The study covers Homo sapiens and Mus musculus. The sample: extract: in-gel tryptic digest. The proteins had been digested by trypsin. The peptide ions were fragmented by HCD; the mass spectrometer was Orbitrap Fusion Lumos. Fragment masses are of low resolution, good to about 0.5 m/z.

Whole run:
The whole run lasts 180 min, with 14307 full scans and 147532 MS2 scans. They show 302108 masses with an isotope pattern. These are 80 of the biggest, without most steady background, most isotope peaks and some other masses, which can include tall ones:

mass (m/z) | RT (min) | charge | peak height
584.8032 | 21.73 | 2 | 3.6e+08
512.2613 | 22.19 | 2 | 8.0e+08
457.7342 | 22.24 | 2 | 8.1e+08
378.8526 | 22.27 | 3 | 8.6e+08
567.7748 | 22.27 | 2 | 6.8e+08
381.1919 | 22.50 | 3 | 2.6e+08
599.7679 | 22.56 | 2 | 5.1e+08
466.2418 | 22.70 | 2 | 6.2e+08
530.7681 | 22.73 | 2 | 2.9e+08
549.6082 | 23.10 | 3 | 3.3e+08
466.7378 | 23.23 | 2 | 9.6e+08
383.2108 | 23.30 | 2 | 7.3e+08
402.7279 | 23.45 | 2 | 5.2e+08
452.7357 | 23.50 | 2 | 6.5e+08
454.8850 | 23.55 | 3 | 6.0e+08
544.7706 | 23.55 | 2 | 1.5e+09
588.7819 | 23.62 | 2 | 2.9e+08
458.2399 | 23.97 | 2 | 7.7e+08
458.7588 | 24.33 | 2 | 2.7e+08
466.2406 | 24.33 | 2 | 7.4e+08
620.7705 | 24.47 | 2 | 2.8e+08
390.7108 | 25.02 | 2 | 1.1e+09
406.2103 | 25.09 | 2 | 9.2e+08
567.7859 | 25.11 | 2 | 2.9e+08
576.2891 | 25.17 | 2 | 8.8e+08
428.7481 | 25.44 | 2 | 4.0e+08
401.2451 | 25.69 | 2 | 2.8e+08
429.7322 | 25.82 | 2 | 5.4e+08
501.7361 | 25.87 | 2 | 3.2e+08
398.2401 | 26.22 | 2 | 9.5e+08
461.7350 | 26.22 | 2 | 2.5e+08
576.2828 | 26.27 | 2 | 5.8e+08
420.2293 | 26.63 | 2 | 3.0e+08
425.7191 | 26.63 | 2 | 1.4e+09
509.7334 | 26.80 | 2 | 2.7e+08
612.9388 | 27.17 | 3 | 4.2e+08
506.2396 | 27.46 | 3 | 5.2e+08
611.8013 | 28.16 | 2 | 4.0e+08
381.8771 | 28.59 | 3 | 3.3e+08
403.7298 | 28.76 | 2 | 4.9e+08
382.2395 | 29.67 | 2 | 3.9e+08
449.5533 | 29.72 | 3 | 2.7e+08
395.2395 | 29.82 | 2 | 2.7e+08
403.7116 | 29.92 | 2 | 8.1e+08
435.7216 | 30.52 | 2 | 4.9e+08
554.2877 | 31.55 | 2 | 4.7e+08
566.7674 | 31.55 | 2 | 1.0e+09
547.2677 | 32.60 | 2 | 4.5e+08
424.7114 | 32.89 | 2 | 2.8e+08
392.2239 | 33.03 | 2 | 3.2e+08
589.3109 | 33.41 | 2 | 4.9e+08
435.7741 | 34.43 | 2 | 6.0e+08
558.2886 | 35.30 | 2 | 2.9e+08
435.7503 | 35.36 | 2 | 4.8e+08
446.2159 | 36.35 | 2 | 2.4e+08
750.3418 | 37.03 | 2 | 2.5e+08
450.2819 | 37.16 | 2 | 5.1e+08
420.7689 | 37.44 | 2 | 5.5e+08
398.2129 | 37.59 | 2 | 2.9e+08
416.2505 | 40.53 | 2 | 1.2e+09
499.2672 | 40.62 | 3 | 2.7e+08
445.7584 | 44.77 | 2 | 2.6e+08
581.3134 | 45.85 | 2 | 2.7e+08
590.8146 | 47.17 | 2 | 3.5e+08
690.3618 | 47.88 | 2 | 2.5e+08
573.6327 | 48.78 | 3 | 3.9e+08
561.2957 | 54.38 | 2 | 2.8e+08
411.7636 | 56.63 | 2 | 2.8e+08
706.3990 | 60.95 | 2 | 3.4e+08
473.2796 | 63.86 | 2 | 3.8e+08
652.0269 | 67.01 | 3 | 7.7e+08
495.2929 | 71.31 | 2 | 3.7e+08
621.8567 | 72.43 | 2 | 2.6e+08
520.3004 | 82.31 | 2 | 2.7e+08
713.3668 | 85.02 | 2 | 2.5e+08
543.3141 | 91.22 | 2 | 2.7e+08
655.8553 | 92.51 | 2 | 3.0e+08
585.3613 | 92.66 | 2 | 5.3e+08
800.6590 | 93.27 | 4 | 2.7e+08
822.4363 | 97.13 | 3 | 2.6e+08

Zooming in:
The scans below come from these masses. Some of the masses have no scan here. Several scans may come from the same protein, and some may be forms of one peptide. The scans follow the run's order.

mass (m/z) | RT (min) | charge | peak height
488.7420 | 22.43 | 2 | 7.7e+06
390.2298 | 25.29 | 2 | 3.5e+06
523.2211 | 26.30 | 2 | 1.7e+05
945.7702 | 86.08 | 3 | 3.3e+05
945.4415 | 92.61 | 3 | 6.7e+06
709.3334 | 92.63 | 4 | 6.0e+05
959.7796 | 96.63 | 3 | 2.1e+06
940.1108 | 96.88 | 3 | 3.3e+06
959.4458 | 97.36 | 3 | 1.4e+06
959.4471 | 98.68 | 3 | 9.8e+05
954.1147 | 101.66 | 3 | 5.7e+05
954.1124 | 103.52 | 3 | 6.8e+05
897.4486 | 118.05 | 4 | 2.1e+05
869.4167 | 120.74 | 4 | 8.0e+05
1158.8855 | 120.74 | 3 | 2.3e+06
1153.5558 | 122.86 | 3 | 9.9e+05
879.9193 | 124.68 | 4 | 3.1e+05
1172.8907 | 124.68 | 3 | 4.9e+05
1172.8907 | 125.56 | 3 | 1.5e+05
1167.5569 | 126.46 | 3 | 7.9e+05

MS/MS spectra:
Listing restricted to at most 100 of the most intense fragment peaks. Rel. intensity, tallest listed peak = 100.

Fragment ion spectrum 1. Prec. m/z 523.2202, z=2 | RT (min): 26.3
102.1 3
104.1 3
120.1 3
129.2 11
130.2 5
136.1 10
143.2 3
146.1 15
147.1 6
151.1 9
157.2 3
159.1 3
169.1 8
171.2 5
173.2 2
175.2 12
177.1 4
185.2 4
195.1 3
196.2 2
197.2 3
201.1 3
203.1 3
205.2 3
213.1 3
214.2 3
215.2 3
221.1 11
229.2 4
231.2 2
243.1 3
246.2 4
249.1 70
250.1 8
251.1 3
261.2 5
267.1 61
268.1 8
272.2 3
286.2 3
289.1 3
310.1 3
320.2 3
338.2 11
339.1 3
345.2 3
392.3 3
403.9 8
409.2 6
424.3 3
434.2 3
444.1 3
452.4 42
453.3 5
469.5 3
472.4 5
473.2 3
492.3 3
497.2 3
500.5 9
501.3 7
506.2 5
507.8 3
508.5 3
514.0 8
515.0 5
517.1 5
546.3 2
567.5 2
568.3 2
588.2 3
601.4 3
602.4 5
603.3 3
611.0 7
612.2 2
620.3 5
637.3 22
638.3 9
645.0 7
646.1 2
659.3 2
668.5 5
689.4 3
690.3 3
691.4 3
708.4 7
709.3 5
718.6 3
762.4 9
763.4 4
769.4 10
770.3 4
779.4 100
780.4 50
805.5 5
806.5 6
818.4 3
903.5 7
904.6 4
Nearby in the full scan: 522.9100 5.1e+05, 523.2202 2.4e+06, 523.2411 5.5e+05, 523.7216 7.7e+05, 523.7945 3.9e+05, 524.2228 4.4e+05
Assignment: EDAANNYAR plus a sodium ion in place of a proton (+21.982 Da), site not determined
Confidence: highly likely, 90%
Peak labels: 102.1 [a1] | 136.1 [imm. Y] | 157.2 [y1-H2O] | 175.2 [y1] | 229.2 [y2-NH3] | 246.2 [y2] | 249.1 [b2-H2O] | 267.1 [b2] | 310.1 [a3] | 320.2 [b3-H2O] | 338.2 [b3] | 514.0 [precursor-H2O(2+)] | 637.3 [y5] | 638.3 [y5 isotope] | 708.4 [y6] | 762.4 [y7-NH3] | 763.4 [y7-NH3 isotope] | 779.4 [y7] | 780.4 [y7 isotope]

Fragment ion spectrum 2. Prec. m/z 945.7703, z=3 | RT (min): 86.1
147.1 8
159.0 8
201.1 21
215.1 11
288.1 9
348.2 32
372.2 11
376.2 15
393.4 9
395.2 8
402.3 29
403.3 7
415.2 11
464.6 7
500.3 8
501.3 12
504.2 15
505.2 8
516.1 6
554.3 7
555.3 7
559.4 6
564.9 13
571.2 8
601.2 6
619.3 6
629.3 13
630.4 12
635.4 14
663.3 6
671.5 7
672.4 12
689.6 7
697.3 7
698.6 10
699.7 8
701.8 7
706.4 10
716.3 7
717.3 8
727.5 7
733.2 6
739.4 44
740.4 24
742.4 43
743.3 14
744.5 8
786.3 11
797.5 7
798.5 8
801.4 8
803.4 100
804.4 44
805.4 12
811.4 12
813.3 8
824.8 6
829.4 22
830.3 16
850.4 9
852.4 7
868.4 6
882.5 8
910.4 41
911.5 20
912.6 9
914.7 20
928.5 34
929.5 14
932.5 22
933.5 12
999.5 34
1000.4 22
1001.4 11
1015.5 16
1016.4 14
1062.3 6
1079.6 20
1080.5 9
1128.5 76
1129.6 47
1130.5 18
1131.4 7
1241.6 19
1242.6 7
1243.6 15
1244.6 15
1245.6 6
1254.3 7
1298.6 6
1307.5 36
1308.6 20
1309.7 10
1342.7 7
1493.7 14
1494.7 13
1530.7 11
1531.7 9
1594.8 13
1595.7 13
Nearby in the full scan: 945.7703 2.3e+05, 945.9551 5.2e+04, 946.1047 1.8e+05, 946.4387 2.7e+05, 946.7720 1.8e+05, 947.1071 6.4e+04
Assignment: AYHEQLSVAEITN[Deamidated]AC[Nethylmaleimide]FEPANQM[Oxidation]VK
Confidence: highly likely, 95%
Peak labels: 147.1 [y1] | 372.2 [b3] | 376.2 [y3-NH3] | 393.4 [y3] | 402.3 [y7(2+)] | 415.2 [b7(2+)] | 500.3 [b9(2+)] | 501.3 [b4] | 504.2 [y4-NH3] | 564.9 [b10(2+)] | 629.3 [b5] | 635.4 [y5] | 706.4 [y6] | 742.4 [b6] | 743.3 [b6 isotope] | 786.3 [y7-NH3] | 801.4 [a7] | 803.4 [y7] | 804.4 [y7 isotope] | 811.4 [b7-H2O] | 829.4 [b7] | 928.5 [b8] | 929.5 [b8 isotope] | 932.5 [y8] | 933.5 [y8 isotope] | 999.5 [b9] | 1000.4 [b9 isotope] | 1079.6 [y9] | 1080.5 [y9 isotope] | 1128.5 [b10] | 1129.6 [b10 isotope] | 1241.6 [b11] | 1242.6 [b11 isotope] | 1307.5 [y10] | 1308.6 [y10 isotope] | 1342.7 [b12] | 1493.7 [y12] | 1494.7 [y12 isotope] | 1594.8 [y13] | 1595.7 [y13 isotope]

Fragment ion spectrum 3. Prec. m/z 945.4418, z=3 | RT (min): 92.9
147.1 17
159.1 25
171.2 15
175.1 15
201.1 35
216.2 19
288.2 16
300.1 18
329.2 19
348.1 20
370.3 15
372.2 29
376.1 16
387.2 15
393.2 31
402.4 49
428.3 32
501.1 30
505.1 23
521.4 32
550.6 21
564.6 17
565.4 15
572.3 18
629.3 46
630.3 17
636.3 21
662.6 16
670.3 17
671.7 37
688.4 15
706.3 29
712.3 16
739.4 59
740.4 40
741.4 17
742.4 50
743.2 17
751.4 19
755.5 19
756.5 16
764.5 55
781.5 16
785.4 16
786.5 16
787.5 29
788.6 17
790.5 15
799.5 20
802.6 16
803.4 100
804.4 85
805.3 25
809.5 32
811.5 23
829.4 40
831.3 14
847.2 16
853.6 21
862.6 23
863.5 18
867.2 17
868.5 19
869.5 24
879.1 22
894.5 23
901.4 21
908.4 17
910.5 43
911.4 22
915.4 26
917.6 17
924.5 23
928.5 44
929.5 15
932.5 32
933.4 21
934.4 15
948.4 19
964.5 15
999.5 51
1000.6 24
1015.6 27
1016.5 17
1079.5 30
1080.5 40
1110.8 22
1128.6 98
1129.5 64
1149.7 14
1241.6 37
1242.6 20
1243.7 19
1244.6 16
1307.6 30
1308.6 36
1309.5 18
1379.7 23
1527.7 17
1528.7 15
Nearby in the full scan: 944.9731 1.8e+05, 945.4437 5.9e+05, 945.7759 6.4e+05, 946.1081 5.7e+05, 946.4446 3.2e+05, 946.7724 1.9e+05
Against scan 2, this peptide measures about 0.99 Da lighter. Recurring here: that scan's y1, y3, y6, y7, y7(2+), y8, y9 and y10.
Assignment: AYHEQLSVAEITNAC[Nethylmaleimide]FEPANQM[Oxidation]VK
Confidence: almost certain, 99%
Peak labels: 147.1 [y1] | 372.2 [b3] | 393.2 [y3] | 402.4 [y7(2+)] | 521.4 [y4] | 629.3 [b5] | 630.3 [b5 isotope] | 671.7 [b12(2+)] | 688.4 [y6-H2O] | 706.3 [y6] | 742.4 [b6] | 743.2 [b6 isotope] | 755.5 [b14-H2O(2+)] | 764.5 [b14(2+)] | 785.4 [y7-H2O] | 803.4 [y7] | 829.4 [b7] | 869.5 [b15-H2O(2+)] | 910.5 [b8-H2O] | 915.4 [y8-NH3] | 928.5 [b8] | 929.5 [b8 isotope] | 932.5 [y8] | 933.4 [y8 isotope] | 999.5 [b9] | 1000.6 [b9 isotope] | 1079.5 [y9] | 1128.6 [b10] | 1129.5 [b10 isotope] | 1241.6 [b11] | 1242.6 [b11 isotope] | 1307.6 [y10] | 1527.7 [b14] | 1528.7 [b14 isotope]

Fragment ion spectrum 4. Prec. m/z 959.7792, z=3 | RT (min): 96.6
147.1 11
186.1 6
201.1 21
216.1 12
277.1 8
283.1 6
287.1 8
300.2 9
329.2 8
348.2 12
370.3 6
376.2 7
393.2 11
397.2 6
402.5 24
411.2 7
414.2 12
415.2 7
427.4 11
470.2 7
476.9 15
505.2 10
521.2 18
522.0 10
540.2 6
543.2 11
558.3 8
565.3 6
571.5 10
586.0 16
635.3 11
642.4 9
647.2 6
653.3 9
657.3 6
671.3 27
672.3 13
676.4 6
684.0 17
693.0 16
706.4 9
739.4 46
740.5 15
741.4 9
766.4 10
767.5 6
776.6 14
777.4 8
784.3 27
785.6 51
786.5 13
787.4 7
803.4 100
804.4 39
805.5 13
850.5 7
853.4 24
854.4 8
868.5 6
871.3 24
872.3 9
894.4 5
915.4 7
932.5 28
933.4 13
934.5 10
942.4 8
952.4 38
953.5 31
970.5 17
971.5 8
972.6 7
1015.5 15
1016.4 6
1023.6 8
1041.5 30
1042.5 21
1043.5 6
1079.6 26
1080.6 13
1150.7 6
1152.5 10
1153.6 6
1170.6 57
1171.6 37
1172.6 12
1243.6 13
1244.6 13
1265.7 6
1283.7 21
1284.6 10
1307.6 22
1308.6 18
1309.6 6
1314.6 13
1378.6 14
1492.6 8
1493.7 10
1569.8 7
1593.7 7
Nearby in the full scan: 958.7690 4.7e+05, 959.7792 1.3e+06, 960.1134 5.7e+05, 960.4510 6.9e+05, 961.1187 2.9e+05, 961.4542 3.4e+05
Assignment: [Carbamyl]-AYHEQLSVAEITNAC[Nethylmaleimide]FEPANQM[Oxidation]VK
Confidence: about even, 45%
Peak labels: 147.1 [y1] | 376.2 [y3-NH3] | 393.2 [y3] | 397.2 [b3-H2O] | 402.5 [y7(2+)] | 521.2 [y4] | 540.2 [y9(2+)] | 635.3 [y5] | 706.4 [y6] | 803.4 [y7] | 804.4 [y7 isotope] | 915.4 [y8-NH3] | 932.5 [y8] | 933.4 [y8 isotope] | 1079.6 [y9] | 1080.6 [y9 isotope] | 1307.6 [y10] | 1308.6 [y10 isotope] | 1378.6 [y11] | 1492.6 [y12] | 1593.7 [y13]

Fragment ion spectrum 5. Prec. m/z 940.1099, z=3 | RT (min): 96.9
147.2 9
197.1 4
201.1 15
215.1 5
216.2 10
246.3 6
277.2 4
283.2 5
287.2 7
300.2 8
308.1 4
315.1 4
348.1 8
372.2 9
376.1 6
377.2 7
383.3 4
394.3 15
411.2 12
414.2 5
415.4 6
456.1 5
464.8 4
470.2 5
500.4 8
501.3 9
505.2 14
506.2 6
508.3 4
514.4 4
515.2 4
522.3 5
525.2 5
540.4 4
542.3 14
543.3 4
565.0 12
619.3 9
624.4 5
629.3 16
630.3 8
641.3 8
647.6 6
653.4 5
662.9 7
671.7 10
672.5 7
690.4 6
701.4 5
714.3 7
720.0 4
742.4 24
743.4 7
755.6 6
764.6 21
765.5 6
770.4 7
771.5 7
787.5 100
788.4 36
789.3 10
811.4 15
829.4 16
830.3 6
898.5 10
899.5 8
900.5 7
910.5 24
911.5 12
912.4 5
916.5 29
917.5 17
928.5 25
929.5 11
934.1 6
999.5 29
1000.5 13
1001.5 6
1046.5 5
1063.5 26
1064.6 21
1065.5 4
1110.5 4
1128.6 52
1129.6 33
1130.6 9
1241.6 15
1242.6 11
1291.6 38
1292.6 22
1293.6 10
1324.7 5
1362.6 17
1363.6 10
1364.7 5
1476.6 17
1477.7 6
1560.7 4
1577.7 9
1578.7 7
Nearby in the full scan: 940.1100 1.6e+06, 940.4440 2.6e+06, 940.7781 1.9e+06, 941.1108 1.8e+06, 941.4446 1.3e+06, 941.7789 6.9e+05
Relative to scan 3, this peptide measures about 16.00 Da lighter. Recurring here: that scan's b7, b8, b9, b10, b11, b12(2+), b14(2+) and y1. Shifted by that mass, divided by the ion's charge: that scan's y3 to 377.2, y4 to 505.2, y6 to 690.4, y7 to 787.5, y7(2+) to 394.3.
Assignment: AYHEQLSVAEITNAC[Nethylmaleimide]FEPANQMVK
Confidence: almost certain, 99%
Peak labels: 147.2 [y1] | 246.3 [y2] | 315.1 [b5(2+)] | 372.2 [b3] | 377.2 [y3] | 394.3 [y7(2+)] | 415.4 [b7(2+)] | 464.8 [b8(2+)] | 500.4 [b9(2+)] | 501.3 [b4] | 505.2 [y4] | 506.2 [y4 isotope] | 565.0 [b10(2+)] | 619.3 [y5] | 629.3 [b5] | 630.3 [b5 isotope] | 662.9 [b12-H2O(2+)] | 671.7 [b12(2+)] | 690.4 [y6] | 720.0 [b13-H2O(2+)] | 742.4 [b6] | 743.4 [b6 isotope] | 764.6 [b14(2+)] | 770.4 [y7-NH3] | 787.5 [y7] | 788.4 [y7 isotope] | 811.4 [b7-H2O] | 829.4 [b7] | 830.3 [b7 isotope] | 898.5 [y8-H2O] | 910.5 [y15(2+) or b8-H2O] | 916.5 [y8] | 917.5 [y8 isotope] | 928.5 [b8] | 929.5 [b8 isotope] | 999.5 [b9] | 1000.5 [b9 isotope] | 1046.5 [y9-NH3] | 1063.5 [y9] | 1064.6 [y9 isotope] | 1110.5 [b10-H2O] | 1128.6 [b10] | 1129.6 [b10 isotope] | 1241.6 [b11] | 1242.6 [b11 isotope] | 1291.6 [y10] | 1324.7 [b12-H2O] | 1362.6 [y11] | 1363.6 [y11 isotope] | 1476.6 [y12] | 1477.7 [y12 isotope] | 1560.7 [y13-NH3] | 1577.7 [y13] | 1578.7 [y13 isotope]

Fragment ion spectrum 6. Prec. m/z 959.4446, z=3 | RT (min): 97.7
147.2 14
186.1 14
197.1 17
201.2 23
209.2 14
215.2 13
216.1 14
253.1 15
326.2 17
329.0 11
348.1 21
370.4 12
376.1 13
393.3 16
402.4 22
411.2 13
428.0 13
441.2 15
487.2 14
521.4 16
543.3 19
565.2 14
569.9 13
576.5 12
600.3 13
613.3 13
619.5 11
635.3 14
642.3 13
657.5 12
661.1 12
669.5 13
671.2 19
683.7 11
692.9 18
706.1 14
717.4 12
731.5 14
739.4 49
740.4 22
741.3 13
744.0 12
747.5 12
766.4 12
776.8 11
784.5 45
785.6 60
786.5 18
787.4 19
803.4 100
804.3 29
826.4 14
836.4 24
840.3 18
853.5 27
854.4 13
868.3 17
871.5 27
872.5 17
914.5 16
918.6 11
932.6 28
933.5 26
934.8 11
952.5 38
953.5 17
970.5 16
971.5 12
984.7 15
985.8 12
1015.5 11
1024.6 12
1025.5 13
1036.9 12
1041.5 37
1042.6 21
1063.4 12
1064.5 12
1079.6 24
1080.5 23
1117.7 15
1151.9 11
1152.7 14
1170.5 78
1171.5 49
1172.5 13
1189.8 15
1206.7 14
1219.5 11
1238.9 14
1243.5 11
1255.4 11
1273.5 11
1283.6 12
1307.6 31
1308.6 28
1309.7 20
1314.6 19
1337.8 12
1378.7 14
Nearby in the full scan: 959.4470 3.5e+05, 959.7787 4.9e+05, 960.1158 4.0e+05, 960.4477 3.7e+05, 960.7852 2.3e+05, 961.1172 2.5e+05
Compared with scan 3, the neutral mass is about 42.01 Da heavier. The peaks in common include scan 3's y1, y3, y4, y7, y8, y9 and y10. Moved by the same mass: scan 3's b5 to 671.2, b6 to 784.5, b7 to 871.5, b8 to 970.5, b9 to 1041.5.
Assignment: [Acetyl]-AYHEQLSVAEITNAC[Nethylmaleimide]FEPANQM[Oxidation]VK
Confidence: more likely than not, 70%
Peak labels: 147.2 [y1] | 393.3 [y3] | 521.4 [y4] | 543.3 [b4] | 635.3 [y5] | 642.3 [b11(2+)] | 671.2 [b5] | 692.9 [b12(2+)] | 766.4 [b6-H2O] | 784.5 [b6] | 785.6 [b14(2+)] | 803.4 [y7] | 804.3 [y7 isotope] | 871.5 [b7] | 872.5 [b7 isotope] | 914.5 [y8-H2O] | 918.6 [y15(2+)] | 932.6 [y8] | 952.5 [b8-H2O] | 953.5 [b8-H2O isotope] | 970.5 [b8] | 971.5 [b8 isotope] | 1024.6 [b9-NH3] | 1041.5 [b9] | 1042.6 [b9 isotope] | 1079.6 [y9] | 1152.7 [b10-H2O] | 1170.5 [b10] | 1171.5 [b10 isotope] | 1283.6 [b11] | 1307.6 [y10] | 1308.6 [y10 isotope] | 1378.7 [y11]

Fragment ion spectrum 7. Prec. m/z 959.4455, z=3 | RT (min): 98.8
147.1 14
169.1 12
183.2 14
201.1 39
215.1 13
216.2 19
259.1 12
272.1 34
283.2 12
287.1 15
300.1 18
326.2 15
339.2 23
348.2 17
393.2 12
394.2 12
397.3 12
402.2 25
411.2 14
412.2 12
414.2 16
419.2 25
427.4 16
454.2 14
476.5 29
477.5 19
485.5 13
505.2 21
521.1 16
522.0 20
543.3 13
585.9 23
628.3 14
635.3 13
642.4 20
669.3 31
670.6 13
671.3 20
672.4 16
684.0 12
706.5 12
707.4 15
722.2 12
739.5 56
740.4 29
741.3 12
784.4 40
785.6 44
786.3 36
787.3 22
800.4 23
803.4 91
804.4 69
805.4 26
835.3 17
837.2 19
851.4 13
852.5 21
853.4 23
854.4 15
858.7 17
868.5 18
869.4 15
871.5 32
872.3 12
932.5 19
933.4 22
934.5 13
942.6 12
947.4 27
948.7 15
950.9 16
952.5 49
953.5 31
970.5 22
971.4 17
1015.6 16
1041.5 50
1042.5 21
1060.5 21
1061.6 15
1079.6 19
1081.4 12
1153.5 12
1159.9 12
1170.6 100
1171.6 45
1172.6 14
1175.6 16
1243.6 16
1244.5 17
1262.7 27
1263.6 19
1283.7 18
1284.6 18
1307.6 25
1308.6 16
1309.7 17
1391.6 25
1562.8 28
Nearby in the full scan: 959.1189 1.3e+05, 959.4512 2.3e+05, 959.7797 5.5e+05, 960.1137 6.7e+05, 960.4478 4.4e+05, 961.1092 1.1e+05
Against scan 3, the neutral mass is about 42.01 Da heavier. Recurring here: scan 3's y1, y3, y6, y7, y8, y9 and y10. Shifted by that mass: that scan's b3 to 414.2, b5 to 671.3, b6 to 784.4, b7 to 871.5, b8 to 970.5.
Assignment: [Acetyl]-AYHEQLSVAEITNAC[Nethylmaleimide]FEPANQM[Oxidation]VK
Confidence: more likely than not, 70%
Peak labels: 147.1 [y1] | 259.1 [b2-H2O] | 272.1 [b4(2+)] | 393.2 [y3] | 414.2 [b3] | 543.3 [b4] | 585.9 [b10(2+)] | 635.3 [y5] | 642.4 [b11(2+)] | 671.3 [b5] | 684.0 [b12-H2O(2+)] | 706.5 [y6] | 784.4 [b6] | 785.6 [b14(2+)] | 803.4 [y7] | 853.4 [b7-H2O] | 871.5 [b7] | 872.3 [b7 isotope] | 932.5 [y8] | 952.5 [b8-H2O] | 953.5 [b8-H2O isotope] | 970.5 [b8] | 971.4 [b8 isotope] | 1041.5 [b9] | 1042.5 [b9 isotope] | 1079.6 [y9] | 1170.6 [b10] | 1171.6 [b10 isotope] | 1283.7 [b11] | 1284.6 [b11 isotope] | 1307.6 [y10] | 1308.6 [y10 isotope]

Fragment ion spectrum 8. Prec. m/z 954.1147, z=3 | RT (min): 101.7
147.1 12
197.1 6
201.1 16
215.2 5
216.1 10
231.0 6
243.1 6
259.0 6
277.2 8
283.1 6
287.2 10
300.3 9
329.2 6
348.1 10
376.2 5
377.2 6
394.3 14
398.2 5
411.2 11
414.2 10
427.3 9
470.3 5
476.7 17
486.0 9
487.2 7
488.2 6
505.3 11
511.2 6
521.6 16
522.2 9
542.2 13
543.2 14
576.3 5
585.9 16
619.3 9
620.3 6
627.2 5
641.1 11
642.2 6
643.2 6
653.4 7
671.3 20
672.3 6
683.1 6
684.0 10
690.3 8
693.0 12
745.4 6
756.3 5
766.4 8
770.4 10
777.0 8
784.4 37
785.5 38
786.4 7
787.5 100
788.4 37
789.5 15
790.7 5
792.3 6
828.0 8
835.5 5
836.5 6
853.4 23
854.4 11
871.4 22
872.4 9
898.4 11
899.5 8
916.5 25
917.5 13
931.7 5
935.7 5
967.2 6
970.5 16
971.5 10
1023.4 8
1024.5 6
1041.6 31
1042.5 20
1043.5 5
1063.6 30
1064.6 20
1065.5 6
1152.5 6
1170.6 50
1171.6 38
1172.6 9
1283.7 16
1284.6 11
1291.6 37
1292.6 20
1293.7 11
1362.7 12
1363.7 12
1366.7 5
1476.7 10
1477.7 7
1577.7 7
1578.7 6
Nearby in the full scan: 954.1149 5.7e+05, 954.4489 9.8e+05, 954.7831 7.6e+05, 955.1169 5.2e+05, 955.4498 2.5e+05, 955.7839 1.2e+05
Relative to scan 5, the neutral mass is about 42.01 Da heavier. Shared peaks include scan 5's y7, y7(2+), y8, y9, y10, y11, y12 and y13. Shifted by that mass: that scan's b3 to 414.2, b4 to 543.2, b5 to 671.3, b6 to 784.4, b7 to 871.4.
Assignment: [Acetyl]-AYHEQLSVAEITNAC[Nethylmaleimide]FEPANQMVK
Confidence: more likely than not, 75%
Peak labels: 147.1 [y1] | 277.2 [b2] | 377.2 [y3] | 394.3 [y7(2+)] | 414.2 [b3] | 486.0 [b8(2+)] | 505.3 [y4] | 521.6 [b9(2+)] | 543.2 [b4] | 585.9 [b10(2+)] | 619.3 [y5] | 653.4 [b5-H2O] | 671.3 [b5] | 672.3 [b5 isotope] | 684.0 [b12-H2O(2+)] | 690.3 [y6] | 693.0 [b12(2+)] | 766.4 [b6-H2O] | 770.4 [y7-NH3] | 784.4 [b6] | 785.5 [b14(2+)] | 787.5 [y7] | 788.4 [y7 isotope] | 853.4 [b7-H2O] | 871.4 [b7] | 872.4 [b7 isotope] | 898.4 [y8-H2O] | 916.5 [y8] | 917.5 [y8 isotope] | 970.5 [b8] | 971.5 [b8 isotope] | 1041.6 [b9] | 1042.5 [b9 isotope] | 1063.6 [y9] | 1064.6 [y9 isotope] | 1152.5 [b10-H2O] | 1170.6 [b10] | 1171.6 [b10 isotope] | 1283.7 [b11] | 1284.6 [b11 isotope] | 1291.6 [y10] | 1362.7 [y11] | 1363.7 [y11 isotope] | 1366.7 [b12-H2O] | 1476.7 [y12] | 1477.7 [y12 isotope] | 1577.7 [y13] | 1578.7 [y13 isotope]

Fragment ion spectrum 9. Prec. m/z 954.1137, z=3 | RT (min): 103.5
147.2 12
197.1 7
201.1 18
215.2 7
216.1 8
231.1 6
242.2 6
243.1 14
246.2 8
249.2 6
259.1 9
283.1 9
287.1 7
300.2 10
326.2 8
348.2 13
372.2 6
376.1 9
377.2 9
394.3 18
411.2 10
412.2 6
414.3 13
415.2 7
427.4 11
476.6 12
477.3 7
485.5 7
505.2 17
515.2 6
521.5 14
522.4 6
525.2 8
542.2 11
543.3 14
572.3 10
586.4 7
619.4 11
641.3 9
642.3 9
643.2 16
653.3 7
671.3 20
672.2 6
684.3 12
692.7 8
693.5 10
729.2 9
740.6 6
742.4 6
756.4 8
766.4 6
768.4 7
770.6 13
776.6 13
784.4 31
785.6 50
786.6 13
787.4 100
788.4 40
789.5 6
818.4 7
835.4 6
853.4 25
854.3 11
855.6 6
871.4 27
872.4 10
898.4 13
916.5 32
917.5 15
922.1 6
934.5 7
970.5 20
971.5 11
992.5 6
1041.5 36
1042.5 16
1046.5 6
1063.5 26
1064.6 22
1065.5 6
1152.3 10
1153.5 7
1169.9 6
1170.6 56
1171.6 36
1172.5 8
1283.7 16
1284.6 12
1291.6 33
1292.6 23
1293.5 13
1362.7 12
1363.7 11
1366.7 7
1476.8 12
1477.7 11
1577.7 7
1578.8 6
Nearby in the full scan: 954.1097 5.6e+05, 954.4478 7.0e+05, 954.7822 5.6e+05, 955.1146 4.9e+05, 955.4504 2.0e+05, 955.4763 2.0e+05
Against scan 5, the neutral mass is about 42.01 Da heavier. The peaks in common include scan 5's y7, y7(2+), y8, y9, y10, y11, y12 and y13. Moved by the same mass: that scan's b3 to 414.3, b4 to 543.3, b5 to 671.3, b6 to 784.4, b7 to 871.4.
Assignment: [Acetyl]-AYHEQLSVAEITNAC[Nethylmaleimide]FEPANQMVK
Confidence: more likely than not, 80%
Peak labels: 147.2 [y1] | 246.2 [y2] | 249.2 [a2] | 259.1 [b2-H2O] | 377.2 [y3] | 394.3 [y7(2+)] | 414.3 [b3] | 505.2 [y4] | 521.5 [b9(2+)] | 525.2 [b4-H2O] | 543.3 [b4] | 619.4 [y5] | 642.3 [b11(2+)] | 653.3 [b5-H2O] | 671.3 [b5] | 672.2 [b5 isotope] | 756.4 [a6] | 766.4 [b6-H2O] | 776.6 [b14-H2O(2+)] | 784.4 [b6] | 785.6 [b14(2+)] | 787.4 [y7] | 788.4 [y7 isotope] | 853.4 [b7-H2O] | 854.3 [b7-H2O isotope] | 871.4 [b7] | 872.4 [b7 isotope] | 898.4 [y8-H2O] | 916.5 [y8] | 917.5 [y8 isotope] | 970.5 [b8] | 971.5 [b8 isotope] | 1041.5 [b9] | 1042.5 [b9 isotope] | 1046.5 [y9-NH3] | 1063.5 [y9] | 1064.6 [y9 isotope] | 1170.6 [b10] | 1171.6 [b10 isotope] | 1283.7 [b11] | 1284.6 [b11 isotope] | 1291.6 [y10] | 1362.7 [y11] | 1363.7 [y11 isotope] | 1366.7 [b12-H2O] | 1476.8 [y12] | 1477.7 [y12 isotope] | 1577.7 [y13] | 1578.8 [y13 isotope]

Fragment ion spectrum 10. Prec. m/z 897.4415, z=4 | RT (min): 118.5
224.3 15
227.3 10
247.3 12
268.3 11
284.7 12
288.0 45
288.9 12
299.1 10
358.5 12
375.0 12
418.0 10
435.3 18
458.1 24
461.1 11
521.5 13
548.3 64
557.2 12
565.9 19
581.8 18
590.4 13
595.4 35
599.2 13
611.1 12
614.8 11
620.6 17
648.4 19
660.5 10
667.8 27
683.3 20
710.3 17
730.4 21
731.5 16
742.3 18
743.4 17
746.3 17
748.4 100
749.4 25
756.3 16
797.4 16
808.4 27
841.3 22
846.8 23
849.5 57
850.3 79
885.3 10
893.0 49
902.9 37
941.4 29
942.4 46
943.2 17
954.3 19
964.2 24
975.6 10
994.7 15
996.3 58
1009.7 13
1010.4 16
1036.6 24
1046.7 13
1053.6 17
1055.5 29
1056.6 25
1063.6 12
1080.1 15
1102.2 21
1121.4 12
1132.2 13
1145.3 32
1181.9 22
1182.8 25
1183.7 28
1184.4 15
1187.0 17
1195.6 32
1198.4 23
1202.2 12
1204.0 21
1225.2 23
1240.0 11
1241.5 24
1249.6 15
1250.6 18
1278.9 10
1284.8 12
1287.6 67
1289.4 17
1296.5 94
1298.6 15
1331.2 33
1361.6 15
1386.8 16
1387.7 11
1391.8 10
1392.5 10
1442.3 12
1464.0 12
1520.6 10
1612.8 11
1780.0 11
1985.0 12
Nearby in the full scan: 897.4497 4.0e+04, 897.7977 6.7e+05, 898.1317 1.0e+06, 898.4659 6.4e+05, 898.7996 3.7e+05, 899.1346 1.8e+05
Assignment: KLADQC[Nethylmaleimide]TGLQGFLVFHSFGGGTGSGFTSLLMER
Confidence: almost certain, 99%
Peak labels: 435.3 [y3] | 548.3 [y4] | 730.4 [y6-H2O] | 748.4 [y6] | 749.4 [y6 isotope] | 756.3 [a6] | 849.5 [y7] | 893.0 [precursor-H2O(4+)] | 942.4 [b8] | 943.2 [b8 isotope] | 994.7 [y19(2+)] | 996.3 [y8] | 1053.6 [y9] | 1055.5 [b9] | 1145.3 [b21(2+)] | 1183.7 [b10] | 1195.6 [b22(2+)] | 1296.5 [b25(2+)] | 1298.6 [y12] | 1520.6 [b29(2+)]

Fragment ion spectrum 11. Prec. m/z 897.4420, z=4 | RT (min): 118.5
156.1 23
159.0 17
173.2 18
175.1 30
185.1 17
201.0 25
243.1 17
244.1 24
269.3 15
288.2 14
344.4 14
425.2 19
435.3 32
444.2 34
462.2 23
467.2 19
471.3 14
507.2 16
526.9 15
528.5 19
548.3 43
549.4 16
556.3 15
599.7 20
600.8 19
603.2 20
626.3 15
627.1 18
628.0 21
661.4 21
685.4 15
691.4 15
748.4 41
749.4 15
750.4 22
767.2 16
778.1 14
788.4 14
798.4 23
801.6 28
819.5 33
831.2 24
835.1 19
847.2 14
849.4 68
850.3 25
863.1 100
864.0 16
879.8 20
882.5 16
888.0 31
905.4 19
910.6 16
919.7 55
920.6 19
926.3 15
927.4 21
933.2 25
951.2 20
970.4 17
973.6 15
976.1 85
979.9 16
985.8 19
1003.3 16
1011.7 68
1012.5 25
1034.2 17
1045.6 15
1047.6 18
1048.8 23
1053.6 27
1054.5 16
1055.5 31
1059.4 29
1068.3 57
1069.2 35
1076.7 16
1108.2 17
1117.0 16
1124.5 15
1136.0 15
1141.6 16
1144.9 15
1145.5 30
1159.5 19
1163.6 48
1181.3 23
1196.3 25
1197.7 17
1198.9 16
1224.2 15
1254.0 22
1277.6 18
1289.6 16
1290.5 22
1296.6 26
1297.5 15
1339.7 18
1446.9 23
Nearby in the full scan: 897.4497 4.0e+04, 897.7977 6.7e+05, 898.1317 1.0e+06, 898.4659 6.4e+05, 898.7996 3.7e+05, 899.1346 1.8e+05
Same precursor as scan 10 and at about the same time. Shared peaks include scan 10's b9, b21(2+), y3, y4, y6, y7 and y9.
Assignment: KLADQC[Nethylmaleimide]TGLQGFLVFHSFGGGTGSGFTSLLMER
Confidence: almost certain, 99%
Peak labels: 175.1 [y1] | 435.3 [y3] | 528.5 [b9(2+)] | 548.3 [y4] | 549.4 [y4 isotope] | 556.3 [b5] | 661.4 [y5] | 748.4 [y6] | 749.4 [y6 isotope] | 849.4 [y7] | 850.3 [y7 isotope] | 1053.6 [y9] | 1054.5 [y9 isotope] | 1055.5 [b9] | 1059.4 [b18(2+)] | 1145.5 [b21(2+)] | 1197.7 [y11] | 1224.2 [b23(2+)]

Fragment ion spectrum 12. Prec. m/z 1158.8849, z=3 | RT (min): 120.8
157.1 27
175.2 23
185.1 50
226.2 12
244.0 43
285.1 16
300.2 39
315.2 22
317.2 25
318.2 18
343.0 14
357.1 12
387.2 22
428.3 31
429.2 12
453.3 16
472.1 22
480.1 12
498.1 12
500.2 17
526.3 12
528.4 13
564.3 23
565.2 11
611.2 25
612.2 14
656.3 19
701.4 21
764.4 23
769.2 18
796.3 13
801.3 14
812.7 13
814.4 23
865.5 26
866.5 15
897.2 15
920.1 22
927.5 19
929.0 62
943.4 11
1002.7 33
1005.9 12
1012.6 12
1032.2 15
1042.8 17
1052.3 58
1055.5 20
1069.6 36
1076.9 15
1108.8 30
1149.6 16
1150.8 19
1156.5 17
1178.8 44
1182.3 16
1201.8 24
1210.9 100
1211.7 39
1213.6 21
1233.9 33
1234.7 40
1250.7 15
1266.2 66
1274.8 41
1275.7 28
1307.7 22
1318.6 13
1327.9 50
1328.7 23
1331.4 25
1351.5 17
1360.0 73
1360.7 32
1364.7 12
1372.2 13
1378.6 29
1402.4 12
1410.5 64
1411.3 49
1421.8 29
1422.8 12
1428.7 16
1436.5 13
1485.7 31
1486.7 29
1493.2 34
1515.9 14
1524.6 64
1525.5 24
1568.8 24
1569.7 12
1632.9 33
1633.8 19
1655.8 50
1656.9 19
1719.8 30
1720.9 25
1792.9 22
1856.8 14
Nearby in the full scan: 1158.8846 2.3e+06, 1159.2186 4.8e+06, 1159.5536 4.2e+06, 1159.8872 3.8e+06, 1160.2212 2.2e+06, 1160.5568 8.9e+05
Assignment: LADQC[Nethylmaleimide]TGLQGFLVFHSFGGGTGSGFTSLLM[Oxidation]ER
Confidence: almost certain, 99%
Peak labels: 157.1 [a2 or y1-H2O] | 175.2 [y1] | 185.1 [b2] | 226.2 [y3(2+)] | 300.2 [b3] | 428.3 [b4] | 429.2 [b4 isotope] | 528.4 [b9(2+)] | 564.3 [y4] | 565.2 [y4 isotope] | 656.3 [b5] | 764.4 [y6] | 796.3 [b7-H2O] | 814.4 [b7] | 865.5 [y7] | 866.5 [y7 isotope] | 920.1 [y18-H2O(2+)] | 927.5 [b8] | 929.0 [y18(2+)] | 1002.7 [y19(2+)] | 1012.6 [y8] | 1052.3 [y20(2+)] | 1055.5 [b9] | 1069.6 [y9] | 1108.8 [y21(2+)] | 1156.5 [y10] | 1182.3 [y22(2+)] | 1210.9 [y23(2+)] | 1213.6 [y11] | 1274.8 [y24(2+)] | 1331.4 [y25(2+)] | 1360.0 [y26(2+)] | 1410.5 [y27(2+)] | 1428.7 [y14] | 1485.7 [y15] | 1486.7 [y15 isotope] | 1524.6 [y28(2+)] | 1632.9 [y16] | 1633.8 [y16 isotope] | 1719.8 [y17] | 1720.9 [y17 isotope] | 1856.8 [y18]

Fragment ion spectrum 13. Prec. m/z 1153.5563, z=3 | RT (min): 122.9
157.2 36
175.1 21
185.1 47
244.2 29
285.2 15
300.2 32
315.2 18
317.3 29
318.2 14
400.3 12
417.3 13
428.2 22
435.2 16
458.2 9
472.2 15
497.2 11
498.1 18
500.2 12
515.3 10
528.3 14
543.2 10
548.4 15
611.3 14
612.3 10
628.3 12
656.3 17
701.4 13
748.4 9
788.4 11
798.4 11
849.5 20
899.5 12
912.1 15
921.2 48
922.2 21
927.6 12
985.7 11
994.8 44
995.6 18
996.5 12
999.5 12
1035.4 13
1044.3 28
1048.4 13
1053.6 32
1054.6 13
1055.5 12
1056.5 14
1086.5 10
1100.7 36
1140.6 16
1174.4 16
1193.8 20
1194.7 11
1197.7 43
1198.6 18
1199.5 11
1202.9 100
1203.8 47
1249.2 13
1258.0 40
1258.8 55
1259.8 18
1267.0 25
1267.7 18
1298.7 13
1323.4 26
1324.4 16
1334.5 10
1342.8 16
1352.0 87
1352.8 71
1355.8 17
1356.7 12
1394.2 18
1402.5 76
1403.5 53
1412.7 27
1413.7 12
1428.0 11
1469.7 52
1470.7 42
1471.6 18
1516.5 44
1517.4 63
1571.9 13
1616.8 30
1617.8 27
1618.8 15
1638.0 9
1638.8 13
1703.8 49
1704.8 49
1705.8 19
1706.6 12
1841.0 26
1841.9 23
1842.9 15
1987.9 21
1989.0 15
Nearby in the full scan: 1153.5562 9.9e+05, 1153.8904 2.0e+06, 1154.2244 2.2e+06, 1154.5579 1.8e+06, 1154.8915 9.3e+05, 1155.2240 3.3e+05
Compared with scan 12, the neutral mass is about 15.99 Da lighter. The peaks in common include that scan's b2, b3, b4, b5 and y1. Moved by the same mass: that scan's y4 to 548.4, y6 to 748.4, y7 to 849.5, y9 to 1053.6, y10 to 1140.6.
Assignment: LADQC[Nethylmaleimide]TGLQGFLVFHSFGGGTGSGFTSLLMER
Confidence: almost certain, 99%
Peak labels: 157.2 [a2 or y1-H2O] | 175.1 [y1] | 185.1 [b2] | 300.2 [b3] | 400.3 [a4] | 417.3 [y3-H2O] | 428.2 [b4] | 435.2 [y3] | 548.4 [y4] | 628.3 [a5] | 656.3 [b5] | 748.4 [y6] | 849.5 [y7] | 912.1 [y18-H2O(2+)] | 921.2 [y18(2+)] | 985.7 [y19-H2O(2+)] | 994.8 [y19(2+)] | 1053.6 [y9] | 1054.6 [y9 isotope] | 1100.7 [y21(2+)] | 1140.6 [y10] | 1174.4 [y22(2+)] | 1193.8 [y23-H2O(2+)] | 1197.7 [y11] | 1198.6 [y11 isotope] | 1202.9 [y23(2+)] | 1267.0 [y24(2+)] | 1298.7 [y12] | 1323.4 [y25(2+)] | 1342.8 [y26-H2O(2+)] | 1352.0 [y26(2+)] | 1355.8 [y13] | 1356.7 [y13 isotope] | 1402.5 [y27(2+)] | 1412.7 [y14] | 1413.7 [y14 isotope] | 1469.7 [y15] | 1470.7 [y15 isotope] | 1516.5 [y28(2+)] | 1616.8 [y16] | 1617.8 [y16 isotope] | 1638.0 [y30(2+)] | 1703.8 [y17] | 1704.8 [y17 isotope] | 1841.0 [y18] | 1841.9 [y18 isotope] | 1987.9 [y19] | 1989.0 [y19 isotope]

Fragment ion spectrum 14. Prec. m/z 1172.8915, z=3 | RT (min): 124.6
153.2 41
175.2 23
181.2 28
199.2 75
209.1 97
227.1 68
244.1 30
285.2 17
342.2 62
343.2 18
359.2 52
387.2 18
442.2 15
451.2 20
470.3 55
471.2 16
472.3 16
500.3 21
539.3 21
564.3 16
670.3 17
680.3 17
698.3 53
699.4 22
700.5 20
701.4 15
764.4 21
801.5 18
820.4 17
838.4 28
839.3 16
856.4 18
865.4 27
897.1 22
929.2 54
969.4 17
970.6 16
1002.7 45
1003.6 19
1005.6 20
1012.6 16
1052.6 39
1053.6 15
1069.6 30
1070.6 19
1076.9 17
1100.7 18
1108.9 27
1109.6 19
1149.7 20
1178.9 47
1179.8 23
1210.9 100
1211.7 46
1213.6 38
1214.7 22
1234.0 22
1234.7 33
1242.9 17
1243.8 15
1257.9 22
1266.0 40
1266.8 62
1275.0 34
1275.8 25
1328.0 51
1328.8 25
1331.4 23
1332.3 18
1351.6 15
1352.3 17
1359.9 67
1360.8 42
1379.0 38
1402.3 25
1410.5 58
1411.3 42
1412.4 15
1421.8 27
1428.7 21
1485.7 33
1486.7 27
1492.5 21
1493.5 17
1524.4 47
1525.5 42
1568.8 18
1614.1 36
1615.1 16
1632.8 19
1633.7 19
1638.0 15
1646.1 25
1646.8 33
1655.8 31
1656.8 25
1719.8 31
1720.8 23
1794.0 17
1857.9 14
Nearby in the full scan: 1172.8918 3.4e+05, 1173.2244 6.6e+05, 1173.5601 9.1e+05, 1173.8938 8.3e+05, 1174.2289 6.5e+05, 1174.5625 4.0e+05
Compared with scan 12, the neutral mass is about 42.02 Da heavier. Shared peaks include scan 12's y19(2+), y21(2+), y23(2+), y24(2+), y25(2+), y26(2+), y27(2+) and y28(2+). Shifted by that mass: that scan's b2 to 227.1, b3 to 342.2, b4 to 470.3, b5 to 698.3, b7 to 856.4.
Assignment: [Acetyl]-LADQC[Nethylmaleimide]TGLQGFLVFHSFGGGTGSGFTSLLM[Oxidation]ER
Confidence: highly likely, 85%
Peak labels: 175.2 [y1] | 199.2 [a2] | 227.1 [b2] | 342.2 [b3] | 442.2 [a4] | 451.2 [y3] | 470.3 [b4] | 471.2 [b4 isotope] | 564.3 [y4] | 670.3 [a5] | 680.3 [b5-H2O] | 698.3 [b5] | 699.4 [b5 isotope] | 764.4 [y6] | 838.4 [b7-H2O] | 839.3 [b7-H2O isotope] | 856.4 [b7] | 865.4 [y7] | 929.2 [y18(2+)] | 969.4 [b8] | 1002.7 [y19(2+)] | 1012.6 [y8] | 1069.6 [y9] | 1070.6 [y9 isotope] | 1108.9 [y21(2+)] | 1210.9 [y23(2+)] | 1213.6 [y11] | 1214.7 [y11 isotope] | 1275.0 [y24(2+)] | 1331.4 [y25(2+)] | 1359.9 [y26(2+)] | 1410.5 [y27(2+)] | 1428.7 [y14] | 1485.7 [y15] | 1486.7 [y15 isotope] | 1524.4 [y28(2+)] | 1632.8 [y16] | 1633.7 [y16 isotope] | 1646.1 [y30(2+)] | 1719.8 [y17] | 1720.8 [y17 isotope]

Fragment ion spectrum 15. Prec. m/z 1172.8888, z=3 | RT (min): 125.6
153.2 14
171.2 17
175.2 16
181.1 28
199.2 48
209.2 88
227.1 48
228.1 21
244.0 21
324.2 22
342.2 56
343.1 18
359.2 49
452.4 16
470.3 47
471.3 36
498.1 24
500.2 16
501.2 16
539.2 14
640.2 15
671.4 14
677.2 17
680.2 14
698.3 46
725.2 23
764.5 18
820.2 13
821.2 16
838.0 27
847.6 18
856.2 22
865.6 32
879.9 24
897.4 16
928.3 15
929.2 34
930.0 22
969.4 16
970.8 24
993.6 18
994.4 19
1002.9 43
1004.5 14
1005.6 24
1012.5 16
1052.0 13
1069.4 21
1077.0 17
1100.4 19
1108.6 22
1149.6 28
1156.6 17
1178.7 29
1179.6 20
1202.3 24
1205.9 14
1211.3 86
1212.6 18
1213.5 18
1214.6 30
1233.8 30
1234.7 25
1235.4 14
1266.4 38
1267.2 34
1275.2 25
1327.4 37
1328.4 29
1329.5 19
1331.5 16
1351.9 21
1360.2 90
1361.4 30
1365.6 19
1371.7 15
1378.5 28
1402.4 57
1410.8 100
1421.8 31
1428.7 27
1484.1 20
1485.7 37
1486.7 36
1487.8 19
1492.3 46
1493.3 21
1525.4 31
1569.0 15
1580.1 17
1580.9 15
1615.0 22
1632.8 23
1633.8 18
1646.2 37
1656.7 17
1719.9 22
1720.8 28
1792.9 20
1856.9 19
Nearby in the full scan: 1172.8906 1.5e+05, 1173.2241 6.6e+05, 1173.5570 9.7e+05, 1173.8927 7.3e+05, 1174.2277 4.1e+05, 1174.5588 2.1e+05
Same precursor as scan 14. The peaks in common include that scan's y15, y16, y17, y18(2+), y19(2+), y21(2+), y25(2+) and y30(2+).
Assignment: [Acetyl]-LADQC[Nethylmaleimide]TGLQGFLVFHSFGGGTGSGFTSLLM[Oxidation]ER
Confidence: highly likely, 90%
Peak labels: 175.2 [y1] | 199.2 [a2] | 209.2 [b2-H2O] | 227.1 [b2] | 324.2 [b3-H2O] | 342.2 [b3] | 470.3 [b4] | 677.2 [y5] | 698.3 [b5] | 764.5 [y6] | 856.2 [b7] | 865.6 [y7] | 929.2 [y18(2+)] | 969.4 [b8] | 993.6 [y19-H2O(2+)] | 1002.9 [y19(2+)] | 1012.5 [y8] | 1052.0 [y20(2+)] | 1069.4 [y9 or a9] | 1108.6 [y21(2+)] | 1156.6 [y10] | 1213.5 [y11] | 1331.5 [y25(2+)] | 1371.7 [y13] | 1428.7 [y14] | 1485.7 [y15] | 1486.7 [y15 isotope] | 1632.8 [y16] | 1633.8 [y16 isotope] | 1646.2 [y30(2+)] | 1719.9 [y17] | 1720.8 [y17 isotope] | 1856.9 [y18]

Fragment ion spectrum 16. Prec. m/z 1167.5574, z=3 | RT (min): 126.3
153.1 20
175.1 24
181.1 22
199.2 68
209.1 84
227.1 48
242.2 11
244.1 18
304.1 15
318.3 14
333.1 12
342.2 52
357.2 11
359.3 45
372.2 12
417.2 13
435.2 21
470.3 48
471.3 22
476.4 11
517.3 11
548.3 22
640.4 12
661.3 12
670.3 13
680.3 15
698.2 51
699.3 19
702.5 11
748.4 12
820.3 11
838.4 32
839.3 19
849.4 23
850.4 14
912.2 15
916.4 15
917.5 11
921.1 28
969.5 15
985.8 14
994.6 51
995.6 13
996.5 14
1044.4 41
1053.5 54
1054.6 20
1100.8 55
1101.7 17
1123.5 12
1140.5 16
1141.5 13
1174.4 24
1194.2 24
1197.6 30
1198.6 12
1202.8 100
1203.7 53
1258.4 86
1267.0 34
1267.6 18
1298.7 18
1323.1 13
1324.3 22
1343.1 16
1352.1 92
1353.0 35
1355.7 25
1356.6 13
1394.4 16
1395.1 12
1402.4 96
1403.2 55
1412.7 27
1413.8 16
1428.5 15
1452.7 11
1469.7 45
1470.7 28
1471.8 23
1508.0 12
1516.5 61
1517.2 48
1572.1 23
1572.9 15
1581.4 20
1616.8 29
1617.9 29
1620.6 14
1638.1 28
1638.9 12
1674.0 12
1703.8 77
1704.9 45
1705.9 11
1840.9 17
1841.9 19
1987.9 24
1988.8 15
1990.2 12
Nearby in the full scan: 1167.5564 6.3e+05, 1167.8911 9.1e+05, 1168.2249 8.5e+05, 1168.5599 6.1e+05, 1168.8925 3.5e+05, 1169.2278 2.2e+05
Against scan 15, the neutral mass is about 15.99 Da lighter. The peaks in common include scan 15's b2, b3, b4, b5, b8 and y1. Moved by the same mass: scan 15's y5 to 661.3, y6 to 748.4, y7 to 849.4, y8 to 996.5, y10 to 1140.5.
Assignment: [Acetyl]-LADQC[Nethylmaleimide]TGLQGFLVFHSFGGGTGSGFTSLLMER
Confidence: about even, 60%
Peak labels: 175.1 [y1] | 199.2 [a2] | 209.1 [b2-H2O] | 227.1 [b2] | 304.1 [y2] | 342.2 [b3] | 417.2 [y3-H2O] | 435.2 [y3] | 470.3 [b4] | 548.3 [y4] | 661.3 [y5] | 670.3 [a5] | 680.3 [b5-H2O] | 698.2 [b5] | 699.3 [b5 isotope] | 748.4 [y6] | 838.4 [b7-H2O] | 849.4 [y7] | 850.4 [y7 isotope] | 921.1 [y18(2+)] | 969.5 [b8] | 994.6 [y19(2+)] | 996.5 [y8] | 1044.4 [y20(2+)] | 1053.5 [y9] | 1054.6 [y9 isotope] | 1100.8 [y21(2+)] | 1123.5 [y10-NH3] | 1140.5 [y10] | 1141.5 [y10 isotope] | 1174.4 [y22(2+)] | 1197.6 [y11] | 1198.6 [y11 isotope] | 1202.8 [y23(2+)] | 1267.0 [y24(2+)] | 1298.7 [y12] | 1323.1 [y25(2+)] | 1352.1 [y26(2+)] | 1355.7 [y13] | 1356.6 [y13 isotope] | 1402.4 [y27(2+)] | 1412.7 [y14] | 1413.8 [y14 isotope] | 1452.7 [y15-NH3] | 1469.7 [y15] | 1470.7 [y15 isotope] | 1516.5 [y28(2+)] | 1616.8 [y16] | 1617.9 [y16 isotope] | 1638.1 [y30(2+)] | 1703.8 [y17] | 1704.9 [y17 isotope] | 1840.9 [y18] | 1841.9 [y18 isotope] | 1987.9 [y19] | 1988.8 [y19 isotope]

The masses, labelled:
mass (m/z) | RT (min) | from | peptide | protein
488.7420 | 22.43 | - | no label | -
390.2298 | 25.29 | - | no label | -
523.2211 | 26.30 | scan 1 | EDAANNYAR plus a sodium ion in place of a proton (+21.982 Da), site not determined | TUBA1B (or a close relative)
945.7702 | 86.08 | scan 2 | AYHEQLSVAEITN[Deamidated]AC[Nethylmaleimide]FEPANQM[Oxidation]VK | TUBA1B (or a close relative)
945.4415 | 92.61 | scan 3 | AYHEQLSVAEITNAC[Nethylmaleimide]FEPANQM[Oxidation]VK | TUBA1B (or a close relative)
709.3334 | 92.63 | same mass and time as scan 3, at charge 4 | AYHEQLSVAEITNAC[Nethylmaleimide]FEPANQM[Oxidation]VK | TUBA1B (or a close relative)
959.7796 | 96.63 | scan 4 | [Carbamyl]-AYHEQLSVAEITNAC[Nethylmaleimide]FEPANQM[Oxidation]VK (only a guess) | TUBA1B (or a close relative), if the peptide is right
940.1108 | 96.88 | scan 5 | AYHEQLSVAEITNAC[Nethylmaleimide]FEPANQMVK | TUBA1B (or a close relative)
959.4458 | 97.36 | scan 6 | [Acetyl]-AYHEQLSVAEITNAC[Nethylmaleimide]FEPANQM[Oxidation]VK (uncertain) | TUBA1B (or a close relative), if the peptide is right
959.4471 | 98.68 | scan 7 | [Acetyl]-AYHEQLSVAEITNAC[Nethylmaleimide]FEPANQM[Oxidation]VK (uncertain) | TUBA1B (or a close relative), if the peptide is right
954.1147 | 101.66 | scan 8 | [Acetyl]-AYHEQLSVAEITNAC[Nethylmaleimide]FEPANQMVK (uncertain) | TUBA1B (or a close relative), if the peptide is right
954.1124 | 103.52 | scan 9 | [Acetyl]-AYHEQLSVAEITNAC[Nethylmaleimide]FEPANQMVK (uncertain) | TUBA1B (or a close relative), if the peptide is right
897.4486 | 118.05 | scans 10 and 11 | KLADQC[Nethylmaleimide]TGLQGFLVFHSFGGGTGSGFTSLLMER | TUBA1B (or a close relative)
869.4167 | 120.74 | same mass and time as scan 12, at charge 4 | LADQC[Nethylmaleimide]TGLQGFLVFHSFGGGTGSGFTSLLM[Oxidation]ER | TUBA1B (or a close relative)
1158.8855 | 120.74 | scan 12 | LADQC[Nethylmaleimide]TGLQGFLVFHSFGGGTGSGFTSLLM[Oxidation]ER | TUBA1B (or a close relative)
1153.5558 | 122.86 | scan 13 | LADQC[Nethylmaleimide]TGLQGFLVFHSFGGGTGSGFTSLLMER | TUBA1B (or a close relative)
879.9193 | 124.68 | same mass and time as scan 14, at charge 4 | [Acetyl]-LADQC[Nethylmaleimide]TGLQGFLVFHSFGGGTGSGFTSLLM[Oxidation]ER | TUBA1B (or a close relative)
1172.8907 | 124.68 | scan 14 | [Acetyl]-LADQC[Nethylmaleimide]TGLQGFLVFHSFGGGTGSGFTSLLM[Oxidation]ER | TUBA1B (or a close relative)
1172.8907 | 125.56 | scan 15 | [Acetyl]-LADQC[Nethylmaleimide]TGLQGFLVFHSFGGGTGSGFTSLLM[Oxidation]ER | TUBA1B (or a close relative)
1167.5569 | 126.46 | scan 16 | [Acetyl]-LADQC[Nethylmaleimide]TGLQGFLVFHSFGGGTGSGFTSLLMER (uncertain) | TUBA1B (or a close relative), if the peptide is right

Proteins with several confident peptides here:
- Scans 1, 2, 3, 5, 10, 11, 12, 13, 14 and 15: 4 peptides of Tubulin alpha-1B chain (TUBA1B, P68363, Homo sapiens). These scans cover residues 97-105, 124-156 and 281-304 of its 451 residues. Each could also come from a close relative. Scans 4, 6, 7, 8, 9 and 16 may belong here too.